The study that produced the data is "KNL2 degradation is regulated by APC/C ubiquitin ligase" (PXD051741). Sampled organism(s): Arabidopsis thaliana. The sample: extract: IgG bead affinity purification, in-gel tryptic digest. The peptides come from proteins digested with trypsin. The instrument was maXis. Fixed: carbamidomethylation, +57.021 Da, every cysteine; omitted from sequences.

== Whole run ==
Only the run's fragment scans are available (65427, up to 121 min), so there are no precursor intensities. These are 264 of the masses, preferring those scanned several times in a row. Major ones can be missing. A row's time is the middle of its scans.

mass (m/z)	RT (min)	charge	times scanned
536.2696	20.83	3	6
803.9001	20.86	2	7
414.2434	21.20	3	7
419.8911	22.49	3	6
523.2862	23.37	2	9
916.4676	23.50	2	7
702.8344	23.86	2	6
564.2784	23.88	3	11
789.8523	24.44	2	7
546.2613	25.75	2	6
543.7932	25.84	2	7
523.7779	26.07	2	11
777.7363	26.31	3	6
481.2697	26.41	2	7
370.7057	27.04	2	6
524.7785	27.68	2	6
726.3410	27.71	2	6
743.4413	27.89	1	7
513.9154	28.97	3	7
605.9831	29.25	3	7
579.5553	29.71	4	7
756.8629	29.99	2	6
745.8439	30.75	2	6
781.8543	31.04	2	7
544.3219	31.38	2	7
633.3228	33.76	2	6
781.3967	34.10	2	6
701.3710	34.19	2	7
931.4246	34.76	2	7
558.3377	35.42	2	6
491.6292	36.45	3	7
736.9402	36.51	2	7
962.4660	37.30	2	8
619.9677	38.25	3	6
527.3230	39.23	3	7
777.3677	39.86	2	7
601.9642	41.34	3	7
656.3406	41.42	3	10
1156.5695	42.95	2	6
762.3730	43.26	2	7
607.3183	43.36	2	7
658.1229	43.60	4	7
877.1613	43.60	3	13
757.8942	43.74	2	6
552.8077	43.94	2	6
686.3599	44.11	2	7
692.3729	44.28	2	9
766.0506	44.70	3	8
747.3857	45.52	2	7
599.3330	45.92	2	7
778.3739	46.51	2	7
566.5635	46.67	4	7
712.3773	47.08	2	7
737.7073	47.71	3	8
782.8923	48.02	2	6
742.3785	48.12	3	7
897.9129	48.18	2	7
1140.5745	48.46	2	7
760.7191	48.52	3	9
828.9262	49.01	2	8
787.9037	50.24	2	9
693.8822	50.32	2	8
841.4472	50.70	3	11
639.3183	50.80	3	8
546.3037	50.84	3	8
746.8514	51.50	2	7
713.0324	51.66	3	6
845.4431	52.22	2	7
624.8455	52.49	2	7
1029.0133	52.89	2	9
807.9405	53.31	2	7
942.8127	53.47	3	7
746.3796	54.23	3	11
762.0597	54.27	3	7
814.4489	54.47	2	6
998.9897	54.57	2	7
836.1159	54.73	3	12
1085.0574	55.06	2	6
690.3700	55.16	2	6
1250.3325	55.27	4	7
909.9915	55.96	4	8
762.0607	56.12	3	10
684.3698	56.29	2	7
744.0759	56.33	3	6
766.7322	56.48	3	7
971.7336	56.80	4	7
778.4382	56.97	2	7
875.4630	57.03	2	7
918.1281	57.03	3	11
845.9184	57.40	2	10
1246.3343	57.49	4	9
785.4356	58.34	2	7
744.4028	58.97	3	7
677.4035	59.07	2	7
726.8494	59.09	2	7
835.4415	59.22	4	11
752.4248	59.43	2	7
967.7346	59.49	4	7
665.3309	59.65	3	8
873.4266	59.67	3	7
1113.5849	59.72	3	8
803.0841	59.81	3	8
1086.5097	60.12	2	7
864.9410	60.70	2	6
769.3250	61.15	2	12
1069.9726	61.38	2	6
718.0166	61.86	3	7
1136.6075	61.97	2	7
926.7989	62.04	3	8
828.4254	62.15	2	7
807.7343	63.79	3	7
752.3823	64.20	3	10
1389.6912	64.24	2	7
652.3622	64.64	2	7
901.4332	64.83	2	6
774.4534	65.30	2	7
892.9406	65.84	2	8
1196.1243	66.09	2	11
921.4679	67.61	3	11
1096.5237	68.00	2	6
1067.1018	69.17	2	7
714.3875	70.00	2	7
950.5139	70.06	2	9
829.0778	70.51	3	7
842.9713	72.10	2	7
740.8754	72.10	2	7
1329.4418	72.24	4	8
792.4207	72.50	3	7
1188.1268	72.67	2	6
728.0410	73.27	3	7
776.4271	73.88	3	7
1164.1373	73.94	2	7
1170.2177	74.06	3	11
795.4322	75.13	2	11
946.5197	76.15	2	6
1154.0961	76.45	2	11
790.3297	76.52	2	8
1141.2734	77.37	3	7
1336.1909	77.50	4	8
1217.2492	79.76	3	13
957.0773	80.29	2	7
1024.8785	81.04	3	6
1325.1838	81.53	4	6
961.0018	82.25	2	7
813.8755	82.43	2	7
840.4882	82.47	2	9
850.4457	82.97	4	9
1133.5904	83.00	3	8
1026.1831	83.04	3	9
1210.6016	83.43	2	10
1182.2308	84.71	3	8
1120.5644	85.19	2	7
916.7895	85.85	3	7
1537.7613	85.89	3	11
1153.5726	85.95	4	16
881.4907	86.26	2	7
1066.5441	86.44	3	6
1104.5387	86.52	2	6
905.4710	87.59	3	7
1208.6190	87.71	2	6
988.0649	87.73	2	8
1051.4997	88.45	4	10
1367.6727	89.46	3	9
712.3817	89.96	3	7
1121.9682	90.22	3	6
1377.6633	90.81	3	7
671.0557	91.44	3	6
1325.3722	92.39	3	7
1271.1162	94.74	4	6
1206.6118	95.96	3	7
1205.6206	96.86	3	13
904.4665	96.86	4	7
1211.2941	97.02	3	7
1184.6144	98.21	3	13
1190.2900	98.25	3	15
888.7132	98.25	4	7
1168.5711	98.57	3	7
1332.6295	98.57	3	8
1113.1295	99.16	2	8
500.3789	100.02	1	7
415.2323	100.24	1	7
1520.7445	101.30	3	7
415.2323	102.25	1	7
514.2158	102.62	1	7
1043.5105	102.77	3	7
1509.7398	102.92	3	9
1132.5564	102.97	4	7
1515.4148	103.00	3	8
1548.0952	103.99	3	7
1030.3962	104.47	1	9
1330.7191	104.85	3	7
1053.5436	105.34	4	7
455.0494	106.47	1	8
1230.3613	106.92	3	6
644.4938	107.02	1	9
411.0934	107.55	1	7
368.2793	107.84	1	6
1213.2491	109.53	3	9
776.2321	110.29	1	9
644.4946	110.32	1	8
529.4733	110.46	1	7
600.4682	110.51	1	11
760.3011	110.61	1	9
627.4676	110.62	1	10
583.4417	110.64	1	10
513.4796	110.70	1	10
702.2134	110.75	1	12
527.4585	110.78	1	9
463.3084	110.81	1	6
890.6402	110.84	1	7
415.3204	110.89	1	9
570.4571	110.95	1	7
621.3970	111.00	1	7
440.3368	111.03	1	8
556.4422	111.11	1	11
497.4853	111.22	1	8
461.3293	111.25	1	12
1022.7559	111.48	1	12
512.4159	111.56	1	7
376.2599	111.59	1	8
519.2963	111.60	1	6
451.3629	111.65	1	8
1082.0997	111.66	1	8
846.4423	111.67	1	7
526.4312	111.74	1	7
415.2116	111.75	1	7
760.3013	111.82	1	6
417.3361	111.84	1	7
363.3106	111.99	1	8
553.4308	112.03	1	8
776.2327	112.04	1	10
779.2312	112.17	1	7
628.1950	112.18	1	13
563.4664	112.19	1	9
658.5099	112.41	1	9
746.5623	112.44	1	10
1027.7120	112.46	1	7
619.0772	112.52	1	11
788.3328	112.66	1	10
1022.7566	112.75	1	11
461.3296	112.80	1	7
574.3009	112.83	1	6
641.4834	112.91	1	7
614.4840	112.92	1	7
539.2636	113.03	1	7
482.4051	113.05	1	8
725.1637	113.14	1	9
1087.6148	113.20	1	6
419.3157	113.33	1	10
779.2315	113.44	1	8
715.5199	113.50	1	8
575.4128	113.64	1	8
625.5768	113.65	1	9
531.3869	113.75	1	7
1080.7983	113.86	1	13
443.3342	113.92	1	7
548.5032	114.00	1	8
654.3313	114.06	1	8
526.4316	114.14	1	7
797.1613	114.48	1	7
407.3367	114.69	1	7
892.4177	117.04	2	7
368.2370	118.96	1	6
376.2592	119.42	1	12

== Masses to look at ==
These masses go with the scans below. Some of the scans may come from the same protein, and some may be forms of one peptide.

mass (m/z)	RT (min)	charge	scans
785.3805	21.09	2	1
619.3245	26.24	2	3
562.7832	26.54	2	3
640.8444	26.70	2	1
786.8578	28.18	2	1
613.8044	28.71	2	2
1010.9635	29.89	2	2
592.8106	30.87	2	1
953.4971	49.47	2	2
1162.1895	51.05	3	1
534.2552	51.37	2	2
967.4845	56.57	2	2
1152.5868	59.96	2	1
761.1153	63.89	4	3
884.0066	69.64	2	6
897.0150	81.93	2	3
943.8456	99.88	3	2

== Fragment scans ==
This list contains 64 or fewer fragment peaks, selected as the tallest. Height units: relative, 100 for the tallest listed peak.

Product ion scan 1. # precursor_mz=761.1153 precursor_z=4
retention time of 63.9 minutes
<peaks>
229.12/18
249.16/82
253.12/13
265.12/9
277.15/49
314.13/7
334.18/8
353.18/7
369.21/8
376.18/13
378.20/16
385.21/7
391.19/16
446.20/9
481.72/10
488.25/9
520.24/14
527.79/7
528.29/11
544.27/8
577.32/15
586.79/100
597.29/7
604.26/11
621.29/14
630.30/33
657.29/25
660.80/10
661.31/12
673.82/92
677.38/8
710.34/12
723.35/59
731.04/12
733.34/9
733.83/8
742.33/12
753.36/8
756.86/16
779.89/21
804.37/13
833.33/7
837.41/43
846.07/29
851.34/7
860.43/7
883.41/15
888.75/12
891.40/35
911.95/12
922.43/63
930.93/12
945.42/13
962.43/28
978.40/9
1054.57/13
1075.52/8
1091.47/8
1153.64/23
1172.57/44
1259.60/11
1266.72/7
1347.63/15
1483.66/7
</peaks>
Fragment annotation: 391.19 is y3, 520.24 is y4, 657.29 is y5, 804.37 is y6, 891.40 is y7, 446.20 is y7^2, 962.43 is y8, 481.72 is y8^2, 1075.52 is y9, 1172.57 is y10, 586.79 is y10^2, 1259.60 is y11, 630.30 is y11^2, 673.82 is y12^2, 723.35 is y13^2, 779.89 is y14^2, 837.41 is y15^2, 731.04 is y19^3, 846.07 is y22^3, 888.75 is y23^3, 922.43 is y24^3, 277.15 is b2, 378.20 is b3, 621.29 is b5, 851.34 is b7, 1483.66 is b12, 742.33 is b12^2, 945.42 is y8-NH3, 488.25 is b4-H2O, 604.26 is b5-NH3, 833.33 is b7-H2O, 733.34 is b12-H2O^2, 733.83 is b12-NH3^2, 883.41 is b15-NH3^2, 249.16 is a2, 756.86 is p-NH3^4, 229.12 is int(DI), 265.12 is int(YT), 369.21 is int(SPLA), 385.21 is int(SSPL)
Best candidate: LYTQDDDEKLFDIVSSPLASFHESER
Probability: 0.99
From: hypothetical protein (AT9943_LOCUS19290, A0A7G2F810)

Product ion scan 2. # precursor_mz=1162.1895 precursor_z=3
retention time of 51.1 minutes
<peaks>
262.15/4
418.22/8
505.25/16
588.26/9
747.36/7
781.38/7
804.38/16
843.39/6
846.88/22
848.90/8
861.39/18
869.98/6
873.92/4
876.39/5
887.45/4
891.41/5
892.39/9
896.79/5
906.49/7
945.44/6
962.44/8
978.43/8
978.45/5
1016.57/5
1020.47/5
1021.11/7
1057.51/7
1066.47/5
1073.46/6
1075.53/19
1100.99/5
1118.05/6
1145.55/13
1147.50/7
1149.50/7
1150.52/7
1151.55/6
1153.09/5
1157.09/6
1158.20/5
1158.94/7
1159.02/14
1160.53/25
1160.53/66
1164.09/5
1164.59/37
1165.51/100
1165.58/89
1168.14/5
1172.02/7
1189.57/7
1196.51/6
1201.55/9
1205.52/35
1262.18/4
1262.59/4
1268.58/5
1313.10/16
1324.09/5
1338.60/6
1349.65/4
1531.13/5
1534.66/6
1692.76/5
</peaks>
Fragment annotation: 418.22 is y3, 505.25 is y4, 747.36 is y6, 804.38 is y7, 891.41 is y8, 978.43 is y9, 1338.60 is y13, 1692.76 is y17, 846.88 is y17^2, 1205.52 is y23^2, 588.26 is b6, 861.39 is b9, 962.44 is b10, 1075.53 is b11, 1189.57 is b12, 1149.50 is y11-NH3, 1196.51 is y23-H2O^2, 843.39 is b9-H2O, 1057.51 is b11-H2O
Best candidate: NTSDGISSVTINTNDCLPDAAATTSSSGNQSGWR
Probability: 0.90
From: hypothetical protein (AT9943_LOCUS19290, A0A7G2F810)

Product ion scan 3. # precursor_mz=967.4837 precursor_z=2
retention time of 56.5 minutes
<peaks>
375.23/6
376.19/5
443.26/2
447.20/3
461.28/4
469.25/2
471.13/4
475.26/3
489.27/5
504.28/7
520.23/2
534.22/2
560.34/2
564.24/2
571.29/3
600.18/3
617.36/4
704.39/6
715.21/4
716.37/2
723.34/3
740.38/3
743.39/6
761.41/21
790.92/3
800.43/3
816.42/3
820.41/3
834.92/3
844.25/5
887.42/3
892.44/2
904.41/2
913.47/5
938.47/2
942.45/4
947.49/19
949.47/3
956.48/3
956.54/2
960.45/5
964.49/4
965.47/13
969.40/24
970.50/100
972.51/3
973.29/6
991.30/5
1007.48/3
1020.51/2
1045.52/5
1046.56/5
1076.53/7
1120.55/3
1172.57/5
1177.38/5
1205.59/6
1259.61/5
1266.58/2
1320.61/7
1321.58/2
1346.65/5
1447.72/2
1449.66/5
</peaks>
Against scan 1, the neutral mass is about 1107.48 Da lighter. Recurring here: that scan's y4, y10, y11 and y13^2. Shifted by that mass: that scan's b12 to 376.19 (b3 here).
Fragment annotation: 520.23 is y4, 1172.57 is y10, 1259.61 is y11, 1346.65 is y12, 723.34 is y13^2, 376.19 is b3, 489.27 is b4, 461.28 is a4
Best candidate: LFDIVSSPLASFHESER
Probability: 0.90
From: hypothetical protein (AT9943_LOCUS19290, A0A7G2F810)

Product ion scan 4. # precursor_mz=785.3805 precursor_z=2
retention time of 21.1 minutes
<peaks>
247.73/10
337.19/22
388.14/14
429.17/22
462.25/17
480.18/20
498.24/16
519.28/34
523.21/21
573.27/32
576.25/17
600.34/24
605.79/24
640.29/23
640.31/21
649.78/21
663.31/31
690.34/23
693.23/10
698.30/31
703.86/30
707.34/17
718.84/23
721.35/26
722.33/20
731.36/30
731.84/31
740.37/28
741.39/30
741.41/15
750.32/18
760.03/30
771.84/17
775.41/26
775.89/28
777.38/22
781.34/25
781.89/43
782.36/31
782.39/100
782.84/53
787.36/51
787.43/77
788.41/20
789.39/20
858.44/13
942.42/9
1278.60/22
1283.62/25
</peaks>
Fragment annotation: 462.25 is y4, 519.28 is y5, 1278.60 is y12, 703.86 is y13^2, 721.35 is b6
Best candidate: YKESNVCVAGESVK
Probability: 0.65
From: hypothetical protein (AT9943_LOCUS19290, A0A7G2F810), if the peptide is right

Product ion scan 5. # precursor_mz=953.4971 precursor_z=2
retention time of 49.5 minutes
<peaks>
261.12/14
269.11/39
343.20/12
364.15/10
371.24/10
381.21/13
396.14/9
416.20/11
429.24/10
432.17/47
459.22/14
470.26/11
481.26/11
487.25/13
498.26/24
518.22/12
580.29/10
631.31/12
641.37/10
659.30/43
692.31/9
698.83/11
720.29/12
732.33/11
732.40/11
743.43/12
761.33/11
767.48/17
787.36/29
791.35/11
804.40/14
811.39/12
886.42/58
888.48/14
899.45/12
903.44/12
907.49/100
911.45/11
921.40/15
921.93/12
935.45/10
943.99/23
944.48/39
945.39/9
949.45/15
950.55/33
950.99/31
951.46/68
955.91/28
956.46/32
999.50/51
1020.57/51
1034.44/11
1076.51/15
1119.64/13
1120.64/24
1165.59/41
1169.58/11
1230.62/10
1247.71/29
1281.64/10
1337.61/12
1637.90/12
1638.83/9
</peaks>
Fragment annotation: 381.21 is y3, 907.49 is y8, 1020.57 is y9, 1119.64 is y10, 1247.71 is y11, 1637.90 is y14, 269.11 is b2, 432.17 is b3, 659.30 is b5, 787.36 is b6, 886.42 is b7, 999.50 is b8, 1165.59 is b10-H2O, 944.48 is p-H2O^2, 343.20 is int(LQT)
Best candidate: MHYNLQVLPSLQTSFK
Probability: 0.90
From: hypothetical protein (AT9943_LOCUS19290, A0A7G2F810)

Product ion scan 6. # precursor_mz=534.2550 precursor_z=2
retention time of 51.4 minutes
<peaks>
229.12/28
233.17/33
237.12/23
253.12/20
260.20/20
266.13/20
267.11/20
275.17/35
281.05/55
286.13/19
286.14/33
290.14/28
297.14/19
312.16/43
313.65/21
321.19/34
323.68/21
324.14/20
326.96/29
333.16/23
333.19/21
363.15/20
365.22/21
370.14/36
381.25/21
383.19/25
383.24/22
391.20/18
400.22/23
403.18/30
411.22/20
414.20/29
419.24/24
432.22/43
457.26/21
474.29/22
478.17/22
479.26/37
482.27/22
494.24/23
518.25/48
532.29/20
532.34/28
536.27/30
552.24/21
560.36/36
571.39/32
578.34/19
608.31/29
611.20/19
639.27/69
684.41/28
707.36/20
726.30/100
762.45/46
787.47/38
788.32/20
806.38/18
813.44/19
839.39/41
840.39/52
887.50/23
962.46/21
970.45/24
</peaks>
Fragment annotation: 290.14 is y2, 552.24 is y4, 639.27 is y5, 726.30 is y6, 839.39 is y7, 229.12 is b2, 411.22 is b4-H2O
Best candidate: DILSSFDDR
Probability: 0.98
From: Internal alternative NAD(P)H-ubiquinone oxidoreductase A1, mitochondrial (NDA1, Q8GWA1) (or a close relative)

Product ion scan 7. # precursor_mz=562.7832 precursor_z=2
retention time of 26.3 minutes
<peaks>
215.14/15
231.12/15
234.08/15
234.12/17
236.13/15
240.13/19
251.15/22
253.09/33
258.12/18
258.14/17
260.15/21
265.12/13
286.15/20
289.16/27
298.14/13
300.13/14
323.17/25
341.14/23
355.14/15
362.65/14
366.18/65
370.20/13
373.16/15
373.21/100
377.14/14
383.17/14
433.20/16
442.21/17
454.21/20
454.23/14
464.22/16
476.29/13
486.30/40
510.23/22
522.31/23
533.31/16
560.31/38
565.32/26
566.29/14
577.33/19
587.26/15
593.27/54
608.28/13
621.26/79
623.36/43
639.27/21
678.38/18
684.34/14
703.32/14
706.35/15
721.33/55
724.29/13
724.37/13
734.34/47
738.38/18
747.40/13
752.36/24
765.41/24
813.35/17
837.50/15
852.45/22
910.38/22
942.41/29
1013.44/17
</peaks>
Fragment annotation: 373.21 is y3, 486.30 is y4, 623.36 is y5, 738.38 is y6, 639.27 is b6, 752.36 is b7, 258.14 is y2-H2O, 621.26 is b6-H2O, 734.34 is b7-H2O, 724.37 is a7, 366.18 is int(IDH)
Best candidate: EGSIDHLPEK
Probability: 0.65
From: hypothetical protein (AT9943_LOCUS19290, A0A7G2F810), if the peptide is right

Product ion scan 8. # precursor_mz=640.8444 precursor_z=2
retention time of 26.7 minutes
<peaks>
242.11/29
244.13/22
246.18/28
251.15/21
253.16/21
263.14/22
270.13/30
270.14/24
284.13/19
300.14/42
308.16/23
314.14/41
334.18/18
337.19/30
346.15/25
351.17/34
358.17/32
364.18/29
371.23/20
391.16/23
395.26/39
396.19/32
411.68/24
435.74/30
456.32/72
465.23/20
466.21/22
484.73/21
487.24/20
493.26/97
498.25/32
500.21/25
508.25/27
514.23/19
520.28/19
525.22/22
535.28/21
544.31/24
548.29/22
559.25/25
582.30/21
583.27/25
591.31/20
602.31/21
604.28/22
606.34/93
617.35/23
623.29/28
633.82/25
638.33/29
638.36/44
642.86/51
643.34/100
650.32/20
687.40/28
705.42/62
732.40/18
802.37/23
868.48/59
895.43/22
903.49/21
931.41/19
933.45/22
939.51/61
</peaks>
Fragment annotation: 493.26 is y5, 606.34 is y6, 705.42 is y7, 868.48 is y8, 939.51 is y9, 591.31 is y11^2, 687.40 is y7-H2O, 396.19 is b4-NH3, 559.25 is b5-NH3, 314.14 is int(NQA), 334.18 is int(AYV), 371.23 is int(VIGT)
Best candidate: VNQAYVIGTSTK
Probability: 0.90
From: Large ribosomal subunit protein eL6y (RPL6B, Q9C9C6) (or a close relative)

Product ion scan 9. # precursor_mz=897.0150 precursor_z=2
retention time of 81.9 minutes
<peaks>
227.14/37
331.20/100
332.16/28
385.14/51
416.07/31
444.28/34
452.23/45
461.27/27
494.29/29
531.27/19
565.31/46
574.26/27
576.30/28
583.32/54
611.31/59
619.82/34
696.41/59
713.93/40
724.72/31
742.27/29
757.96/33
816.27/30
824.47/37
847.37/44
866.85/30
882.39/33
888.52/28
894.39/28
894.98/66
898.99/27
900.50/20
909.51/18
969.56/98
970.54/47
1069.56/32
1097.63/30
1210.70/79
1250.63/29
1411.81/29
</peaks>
Fragment annotation: 331.20 is y3, 444.28 is y4, 969.56 is y9, 1097.63 is y10, 1210.70 is y11, 583.32 is b5, 696.41 is b6, 824.47 is b7, 452.23 is b4-H2O, 565.31 is b5-H2O
Best candidate: [Delta:H(2)C(2)]-WGISLLQPVDTILPSK
Probability: 0.40
From: hypothetical protein (AT9943_LOCUS19290, A0A7G2F810), if the peptide is right

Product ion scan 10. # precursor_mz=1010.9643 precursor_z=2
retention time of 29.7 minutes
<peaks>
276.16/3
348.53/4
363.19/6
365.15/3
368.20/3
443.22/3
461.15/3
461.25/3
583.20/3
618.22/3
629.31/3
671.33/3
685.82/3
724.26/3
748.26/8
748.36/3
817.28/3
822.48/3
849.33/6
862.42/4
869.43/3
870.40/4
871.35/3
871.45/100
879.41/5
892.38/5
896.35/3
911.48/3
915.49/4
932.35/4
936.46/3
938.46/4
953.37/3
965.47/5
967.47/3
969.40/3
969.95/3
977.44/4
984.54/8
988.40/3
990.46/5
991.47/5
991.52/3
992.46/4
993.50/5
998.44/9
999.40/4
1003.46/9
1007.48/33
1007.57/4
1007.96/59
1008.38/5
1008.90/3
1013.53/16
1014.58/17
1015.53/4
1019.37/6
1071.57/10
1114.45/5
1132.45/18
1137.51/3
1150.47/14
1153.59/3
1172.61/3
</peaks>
Fragment annotation: 871.45 is y8, 984.54 is y9, 1071.57 is y10, 1172.61 is y11, 748.26 is b7, 849.33 is b8, 1150.47 is b11, 879.41 is y16-H2O^2, 932.35 is b9-H2O, 1019.37 is b10-H2O, 1132.45 is b11-H2O
Best candidate: SGTEDEETTSLPPSQTDVK
Probability: 0.90
From: hypothetical protein (AT9943_LOCUS19290, A0A7G2F810)

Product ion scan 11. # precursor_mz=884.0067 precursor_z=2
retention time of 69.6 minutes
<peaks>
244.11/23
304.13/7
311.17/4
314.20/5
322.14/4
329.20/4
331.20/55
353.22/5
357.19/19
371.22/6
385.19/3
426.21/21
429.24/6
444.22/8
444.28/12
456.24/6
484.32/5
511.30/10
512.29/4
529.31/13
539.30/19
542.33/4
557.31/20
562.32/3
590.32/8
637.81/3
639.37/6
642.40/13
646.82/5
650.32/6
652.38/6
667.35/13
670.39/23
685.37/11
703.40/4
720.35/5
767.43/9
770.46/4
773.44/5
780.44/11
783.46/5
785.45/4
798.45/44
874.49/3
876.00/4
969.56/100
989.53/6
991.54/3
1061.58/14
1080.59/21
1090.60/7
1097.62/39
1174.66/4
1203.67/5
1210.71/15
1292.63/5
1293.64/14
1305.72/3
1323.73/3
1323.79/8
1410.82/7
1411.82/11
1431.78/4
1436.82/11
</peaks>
Fragment annotation: 331.20 is y3, 444.28 is y4, 773.44 is y7, 969.56 is y9, 1097.62 is y10, 1210.71 is y11, 1323.79 is y12, 1410.82 is y13, 244.11 is b2, 357.19 is b3, 444.22 is b4, 557.31 is b5, 670.39 is b6, 798.45 is b7, 1323.73 is b12, 1436.82 is b13, 1080.59 is y10-NH3, 426.21 is b4-H2O, 539.30 is b5-H2O, 652.38 is b6-H2O, 780.44 is b7-H2O, 1305.72 is b12-H2O, 329.20 is a3, 529.31 is a5, 642.40 is a6, 770.46 is a7, 639.37 is int(PVDTIL), 1411.82 is y13+i
Best candidate: WGISLLQPVDTILPSK
Probability: 0.99
From: hypothetical protein (AT9943_LOCUS19290, A0A7G2F810)

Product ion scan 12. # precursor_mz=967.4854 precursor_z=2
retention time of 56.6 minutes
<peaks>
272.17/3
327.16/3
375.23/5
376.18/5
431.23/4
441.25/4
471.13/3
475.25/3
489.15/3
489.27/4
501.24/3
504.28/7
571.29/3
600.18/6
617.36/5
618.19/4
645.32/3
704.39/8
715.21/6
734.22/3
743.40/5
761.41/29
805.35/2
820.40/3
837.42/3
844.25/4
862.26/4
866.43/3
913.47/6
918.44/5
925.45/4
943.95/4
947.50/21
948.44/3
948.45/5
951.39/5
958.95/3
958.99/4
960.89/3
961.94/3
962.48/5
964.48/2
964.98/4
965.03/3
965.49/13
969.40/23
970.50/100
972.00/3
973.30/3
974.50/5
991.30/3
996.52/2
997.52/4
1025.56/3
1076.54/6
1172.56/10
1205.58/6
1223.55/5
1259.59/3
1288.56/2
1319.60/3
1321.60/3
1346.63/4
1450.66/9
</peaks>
The same precursor as scan 3 and at about the same time. Shared peaks include that scan's b3, b4, y10, y11 and y12.
Fragment annotation: 1172.56 is y10, 1259.59 is y11, 1346.63 is y12, 837.42 is y15^2, 376.18 is b3, 489.27 is b4, 1025.56 is b10-H2O, 958.99 is p-NH3^2
Best candidate: LFDIVSSPLASFHESER
Probability: 0.90
From: hypothetical protein (AT9943_LOCUS19290, A0A7G2F810)

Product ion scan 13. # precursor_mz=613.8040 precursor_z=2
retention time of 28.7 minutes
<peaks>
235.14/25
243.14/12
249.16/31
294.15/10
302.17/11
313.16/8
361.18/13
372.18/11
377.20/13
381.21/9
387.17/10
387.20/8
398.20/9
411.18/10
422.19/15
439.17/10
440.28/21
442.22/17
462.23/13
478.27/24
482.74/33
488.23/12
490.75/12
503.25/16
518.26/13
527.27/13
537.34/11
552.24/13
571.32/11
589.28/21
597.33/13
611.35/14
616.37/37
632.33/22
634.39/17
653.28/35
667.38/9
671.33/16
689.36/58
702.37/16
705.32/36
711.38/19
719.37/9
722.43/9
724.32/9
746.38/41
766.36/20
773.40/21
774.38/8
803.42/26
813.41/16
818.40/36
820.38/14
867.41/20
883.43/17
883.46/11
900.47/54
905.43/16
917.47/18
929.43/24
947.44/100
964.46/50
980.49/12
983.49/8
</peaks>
Fragment annotation: 294.15 is y2, 552.24 is y4, 653.28 is y5, 766.36 is y6, 867.41 is y7, 964.46 is y8, 482.74 is y8^2, 488.23 is y4-CH4SO, 589.28 is y5-CH4SO, 702.37 is y6-CH4SO, 803.42 is y7-CH4SO, 900.47 is y8-CH4SO, 947.44 is y8-NH3, 235.14 is a2, 671.33 is int(PTITEE)
Best candidate: YVPTITEEM[Oxidation]K
Probability: 0.99
From: hypothetical protein (AT9943_LOCUS19290, A0A7G2F810)

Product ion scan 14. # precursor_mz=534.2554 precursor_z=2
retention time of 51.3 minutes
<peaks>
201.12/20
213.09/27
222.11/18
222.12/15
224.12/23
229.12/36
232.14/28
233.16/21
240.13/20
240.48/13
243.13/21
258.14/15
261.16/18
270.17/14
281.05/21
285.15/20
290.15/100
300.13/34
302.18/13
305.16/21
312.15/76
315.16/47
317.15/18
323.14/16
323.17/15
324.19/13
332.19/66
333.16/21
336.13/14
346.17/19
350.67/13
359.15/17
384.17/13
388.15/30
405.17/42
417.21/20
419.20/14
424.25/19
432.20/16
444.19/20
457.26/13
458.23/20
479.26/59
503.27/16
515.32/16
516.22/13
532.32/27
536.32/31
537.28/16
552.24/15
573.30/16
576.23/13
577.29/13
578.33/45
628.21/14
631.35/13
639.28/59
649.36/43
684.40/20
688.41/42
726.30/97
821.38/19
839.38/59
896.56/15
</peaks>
The same precursor as scan 6 and at about the same time. Shared peaks include scan 6's b2, y2, y4, y5, y6 and y7.
Fragment annotation: 290.15 is y2, 405.17 is y3, 552.24 is y4, 639.28 is y5, 726.30 is y6, 839.38 is y7, 229.12 is b2, 388.15 is y3-NH3, 821.38 is y7-H2O, 324.19 is b3-H2O, 201.12 is a2
Best candidate: DILSSFDDR
Probability: 0.99
From: Internal alternative NAD(P)H-ubiquinone oxidoreductase A1, mitochondrial (NDA1, Q8GWA1) (or a close relative)

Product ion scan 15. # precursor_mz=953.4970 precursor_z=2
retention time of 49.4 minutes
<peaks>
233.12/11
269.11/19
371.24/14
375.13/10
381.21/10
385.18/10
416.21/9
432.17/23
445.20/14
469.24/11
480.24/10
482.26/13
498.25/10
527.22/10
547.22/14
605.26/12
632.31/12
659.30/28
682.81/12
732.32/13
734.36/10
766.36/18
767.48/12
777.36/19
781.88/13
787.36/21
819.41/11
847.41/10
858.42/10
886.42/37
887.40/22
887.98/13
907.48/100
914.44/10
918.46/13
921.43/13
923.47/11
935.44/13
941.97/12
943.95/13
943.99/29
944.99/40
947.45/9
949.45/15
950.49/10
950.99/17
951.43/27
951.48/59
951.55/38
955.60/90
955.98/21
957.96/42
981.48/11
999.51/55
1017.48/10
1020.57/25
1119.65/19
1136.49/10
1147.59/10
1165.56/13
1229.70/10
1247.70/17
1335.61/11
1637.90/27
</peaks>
The same precursor as scan 5 and at about the same time. Recurring here: that scan's b7, b8, y3, y8, y9, y10, y11 and y14.
Fragment annotation: 381.21 is y3, 482.26 is y4, 907.48 is y8, 1020.57 is y9, 1119.65 is y10, 1247.70 is y11, 1637.90 is y14, 887.98 is y15^2, 269.11 is b2, 432.17 is b3, 659.30 is b5, 787.36 is b6, 886.42 is b7, 999.51 is b8, 1229.70 is y11-H2O, 981.48 is b8-H2O, 1165.56 is b10-H2O, 944.99 is p-NH3^2
Best candidate: MHYNLQVLPSLQTSFK
Probability: 0.99
From: hypothetical protein (AT9943_LOCUS19290, A0A7G2F810)

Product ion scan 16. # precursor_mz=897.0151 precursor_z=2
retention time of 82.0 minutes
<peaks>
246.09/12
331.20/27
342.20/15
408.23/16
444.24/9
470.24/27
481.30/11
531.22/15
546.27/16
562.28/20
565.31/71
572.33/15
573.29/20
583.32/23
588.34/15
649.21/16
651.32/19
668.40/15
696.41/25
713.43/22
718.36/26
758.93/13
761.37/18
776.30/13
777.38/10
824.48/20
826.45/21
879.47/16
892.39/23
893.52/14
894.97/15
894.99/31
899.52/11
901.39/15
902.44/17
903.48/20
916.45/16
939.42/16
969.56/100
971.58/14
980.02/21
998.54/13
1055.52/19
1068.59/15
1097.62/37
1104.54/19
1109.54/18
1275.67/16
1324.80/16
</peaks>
Fragment annotation: 331.20 is y3, 969.56 is y9, 1097.62 is y10, 470.24 is b4, 583.32 is b5, 696.41 is b6, 824.48 is b7, 565.31 is b5-H2O
Best candidate: [Delta:H(2)C(2)]-WGISLLQPVDTILPSK
Probability: 0.40
From: hypothetical protein (AT9943_LOCUS19290, A0A7G2F810), if the peptide is right

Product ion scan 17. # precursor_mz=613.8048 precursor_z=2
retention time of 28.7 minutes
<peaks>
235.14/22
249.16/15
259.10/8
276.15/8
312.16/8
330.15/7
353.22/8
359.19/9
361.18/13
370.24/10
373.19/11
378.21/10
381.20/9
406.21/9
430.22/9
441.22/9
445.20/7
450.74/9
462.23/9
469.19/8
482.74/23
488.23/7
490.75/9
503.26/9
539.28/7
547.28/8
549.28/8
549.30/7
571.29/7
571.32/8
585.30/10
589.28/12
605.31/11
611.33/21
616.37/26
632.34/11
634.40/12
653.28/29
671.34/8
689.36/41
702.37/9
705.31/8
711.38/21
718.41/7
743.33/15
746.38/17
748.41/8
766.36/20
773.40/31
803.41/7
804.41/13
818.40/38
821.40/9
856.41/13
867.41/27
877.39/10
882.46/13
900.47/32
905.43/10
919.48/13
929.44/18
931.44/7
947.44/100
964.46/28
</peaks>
The same precursor as scan 13 and at about the same time. The peaks in common include that scan's y5, y6, y7, y8 and y8^2.
Fragment annotation: 653.28 is y5, 766.36 is y6, 867.41 is y7, 964.46 is y8, 482.74 is y8^2, 804.41 is b7, 359.19 is y3-CH4SO, 488.23 is y4-CH4SO, 589.28 is y5-CH4SO, 702.37 is y6-CH4SO, 803.41 is y7-CH4SO, 900.47 is y8-CH4SO, 947.44 is y8-NH3, 450.74 is y8-CH4SO^2, 235.14 is a2
Best candidate: YVPTITEEM[Oxidation]K
Probability: 0.98
From: hypothetical protein (AT9943_LOCUS19290, A0A7G2F810)

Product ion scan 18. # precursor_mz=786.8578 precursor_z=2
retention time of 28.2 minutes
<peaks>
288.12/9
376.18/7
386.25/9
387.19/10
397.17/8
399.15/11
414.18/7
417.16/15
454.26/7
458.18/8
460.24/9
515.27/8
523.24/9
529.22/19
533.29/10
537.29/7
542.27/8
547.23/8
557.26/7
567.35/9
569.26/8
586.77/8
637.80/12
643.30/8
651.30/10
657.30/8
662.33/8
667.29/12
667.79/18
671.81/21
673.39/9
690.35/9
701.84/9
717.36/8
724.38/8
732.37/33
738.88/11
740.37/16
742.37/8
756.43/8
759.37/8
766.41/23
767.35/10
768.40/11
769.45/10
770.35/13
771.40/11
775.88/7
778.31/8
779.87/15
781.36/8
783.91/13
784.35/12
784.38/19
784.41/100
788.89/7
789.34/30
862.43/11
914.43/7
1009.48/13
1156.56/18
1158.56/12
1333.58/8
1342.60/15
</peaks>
Fragment annotation: 533.29 is y4, 662.33 is y5, 862.43 is y7, 1009.48 is y8, 1156.56 is y9, 643.30 is y10^2, 1342.60 is y11, 671.81 is y11^2, 288.12 is b3, 417.16 is b4, 387.19 is y3-H2O, 399.15 is b4-H2O
Best candidate: TEGEFFEAEKEEK
Probability: 0.99
From: Large ribosomal subunit protein eL6y (RPL6B, Q9C9C6) (or a close relative)

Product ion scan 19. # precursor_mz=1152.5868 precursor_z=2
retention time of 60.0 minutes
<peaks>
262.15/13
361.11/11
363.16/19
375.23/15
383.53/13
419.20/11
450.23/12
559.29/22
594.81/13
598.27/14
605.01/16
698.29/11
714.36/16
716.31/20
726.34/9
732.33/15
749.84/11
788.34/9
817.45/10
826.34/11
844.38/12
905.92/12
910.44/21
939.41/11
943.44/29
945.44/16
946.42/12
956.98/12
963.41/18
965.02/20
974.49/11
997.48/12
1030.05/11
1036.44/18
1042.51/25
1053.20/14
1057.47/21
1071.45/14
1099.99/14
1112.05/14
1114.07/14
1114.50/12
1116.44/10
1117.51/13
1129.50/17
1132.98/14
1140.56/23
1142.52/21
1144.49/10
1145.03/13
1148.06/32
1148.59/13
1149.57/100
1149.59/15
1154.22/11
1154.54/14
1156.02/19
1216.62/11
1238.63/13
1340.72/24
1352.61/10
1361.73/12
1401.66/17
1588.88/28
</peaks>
Fragment annotation: 262.15 is y2, 375.23 is y3, 1361.73 is y12, 1588.88 is y14, 965.02 is y18^2, 716.31 is b7, 943.44 is b9, 698.29 is b7-H2O, 826.34 is b8-H2O
Best candidate: SCQGPSVQVSPNTVDFILISR
Probability: 0.90
From: hypothetical protein (AT9943_LOCUS19290, A0A7G2F810)

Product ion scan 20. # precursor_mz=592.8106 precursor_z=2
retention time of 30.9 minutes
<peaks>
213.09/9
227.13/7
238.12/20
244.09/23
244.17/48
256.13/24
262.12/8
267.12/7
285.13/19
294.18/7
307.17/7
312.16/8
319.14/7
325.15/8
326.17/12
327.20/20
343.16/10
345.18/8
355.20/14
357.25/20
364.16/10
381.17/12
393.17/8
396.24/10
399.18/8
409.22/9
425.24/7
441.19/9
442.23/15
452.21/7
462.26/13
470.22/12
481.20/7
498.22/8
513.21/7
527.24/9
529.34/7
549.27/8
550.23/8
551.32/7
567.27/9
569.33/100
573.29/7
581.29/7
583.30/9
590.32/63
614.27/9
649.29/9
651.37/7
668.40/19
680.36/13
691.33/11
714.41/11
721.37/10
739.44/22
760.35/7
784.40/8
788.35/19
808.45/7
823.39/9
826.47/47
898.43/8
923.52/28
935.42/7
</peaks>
Fragment annotation: 244.17 is y2, 357.25 is y3, 569.33 is y5, 668.40 is y6, 739.44 is y7, 826.47 is y8, 923.52 is y9, 462.26 is y9^2, 551.32 is y5-H2O, 651.37 is y6-NH3, 808.45 is y8-H2O, 244.09 is b3-H2O, 326.17 is int(PDL), 343.16 is int(SPSA), 355.20 is int(PSAV), 425.24 is int(VPDL), 567.27 is int(PSAVPD)
Best candidate: SSSPSAVPDLPK
Probability: 0.99
From: hypothetical protein (AT9943_LOCUS19290, A0A7G2F810)

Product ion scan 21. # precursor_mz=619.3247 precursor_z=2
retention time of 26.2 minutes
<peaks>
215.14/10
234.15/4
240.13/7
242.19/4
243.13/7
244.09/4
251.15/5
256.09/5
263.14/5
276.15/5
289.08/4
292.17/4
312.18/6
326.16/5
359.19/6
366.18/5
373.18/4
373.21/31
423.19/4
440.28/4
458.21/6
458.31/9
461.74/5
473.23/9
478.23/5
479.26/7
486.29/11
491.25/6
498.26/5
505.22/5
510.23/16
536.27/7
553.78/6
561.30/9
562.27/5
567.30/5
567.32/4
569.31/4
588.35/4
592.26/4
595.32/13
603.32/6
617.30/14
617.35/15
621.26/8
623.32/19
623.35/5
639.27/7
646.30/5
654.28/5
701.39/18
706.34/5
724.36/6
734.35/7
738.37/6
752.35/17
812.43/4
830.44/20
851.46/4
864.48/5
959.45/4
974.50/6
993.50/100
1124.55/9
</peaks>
Fragment annotation: 276.15 is y2, 373.21 is y3, 486.29 is y4, 623.35 is y5, 312.18 is y5^2, 738.37 is y6, 851.46 is y7, 498.26 is y9^2, 1124.55 is y10, 243.13 is b2, 752.35 is b7, 553.78 is y10-H2O^2, 734.35 is b7-H2O, 215.14 is a2, 724.36 is a7, 366.18 is int(IDH)
Best candidate: LEGSIDHLPEK
Probability: 0.99
From: hypothetical protein (AT9943_LOCUS19290, A0A7G2F810)

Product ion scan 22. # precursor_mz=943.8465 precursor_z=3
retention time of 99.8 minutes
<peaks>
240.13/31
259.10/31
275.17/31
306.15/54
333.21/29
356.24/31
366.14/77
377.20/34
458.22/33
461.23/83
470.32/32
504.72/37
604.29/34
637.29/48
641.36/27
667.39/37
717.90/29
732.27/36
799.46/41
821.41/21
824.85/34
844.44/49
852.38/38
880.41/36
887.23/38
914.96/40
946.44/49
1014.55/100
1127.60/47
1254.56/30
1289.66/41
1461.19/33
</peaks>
Fragment annotation: no ion series assigned
Best candidate: unknown

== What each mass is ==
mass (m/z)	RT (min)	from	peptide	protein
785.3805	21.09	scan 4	YKESNVCVAGESVK (uncertain)	hypothetical protein (A0A7G2F810), if the peptide is right
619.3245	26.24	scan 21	LEGSIDHLPEK	hypothetical protein (A0A7G2F810)
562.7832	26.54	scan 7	EGSIDHLPEK (uncertain)	hypothetical protein (A0A7G2F810), if the peptide is right
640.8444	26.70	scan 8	VNQAYVIGTSTK	RPL6B (or a close relative)
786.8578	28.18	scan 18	TEGEFFEAEKEEK	RPL6B (or a close relative)
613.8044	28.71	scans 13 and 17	YVPTITEEM[Oxidation]K	hypothetical protein (A0A7G2F810)
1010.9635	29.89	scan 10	SGTEDEETTSLPPSQTDVK	hypothetical protein (A0A7G2F810)
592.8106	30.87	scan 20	SSSPSAVPDLPK	hypothetical protein (A0A7G2F810)
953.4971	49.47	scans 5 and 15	MHYNLQVLPSLQTSFK	hypothetical protein (A0A7G2F810)
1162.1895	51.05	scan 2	NTSDGISSVTINTNDCLPDAAATTSSSGNQSGWR	hypothetical protein (A0A7G2F810)
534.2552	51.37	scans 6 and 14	DILSSFDDR	NDA1 (or a close relative)
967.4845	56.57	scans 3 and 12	LFDIVSSPLASFHESER	hypothetical protein (A0A7G2F810)
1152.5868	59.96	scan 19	SCQGPSVQVSPNTVDFILISR	hypothetical protein (A0A7G2F810)
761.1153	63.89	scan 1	LYTQDDDEKLFDIVSSPLASFHESER	hypothetical protein (A0A7G2F810)
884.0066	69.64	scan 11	WGISLLQPVDTILPSK	hypothetical protein (A0A7G2F810)
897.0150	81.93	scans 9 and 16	[Delta:H(2)C(2)]-WGISLLQPVDTILPSK (only a guess)	hypothetical protein (A0A7G2F810), if the peptide is right
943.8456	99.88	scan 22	unlabelled	-

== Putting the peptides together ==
- Scans 1, 2, 3, 5, 10, 11, 12, 13, 15, 17, 19, 20 and 21: 10 peptides of hypothetical protein (AT9943_LOCUS19290, A0A7G2F810). These scans cover residues 792-802, 924-939, 977-992, 1012-1077, 1081-1092 and 1138-1181 of its 1272 residues. Scans 4, 7, 9 and 16 may belong here too.
- Scans 8 and 18: 2 peptides of Large ribosomal subunit protein eL6y (RPL6B, Q9C9C6). These scans cover residues 134-145 and 172-184 of its 233 residues. Each could also come from a close relative.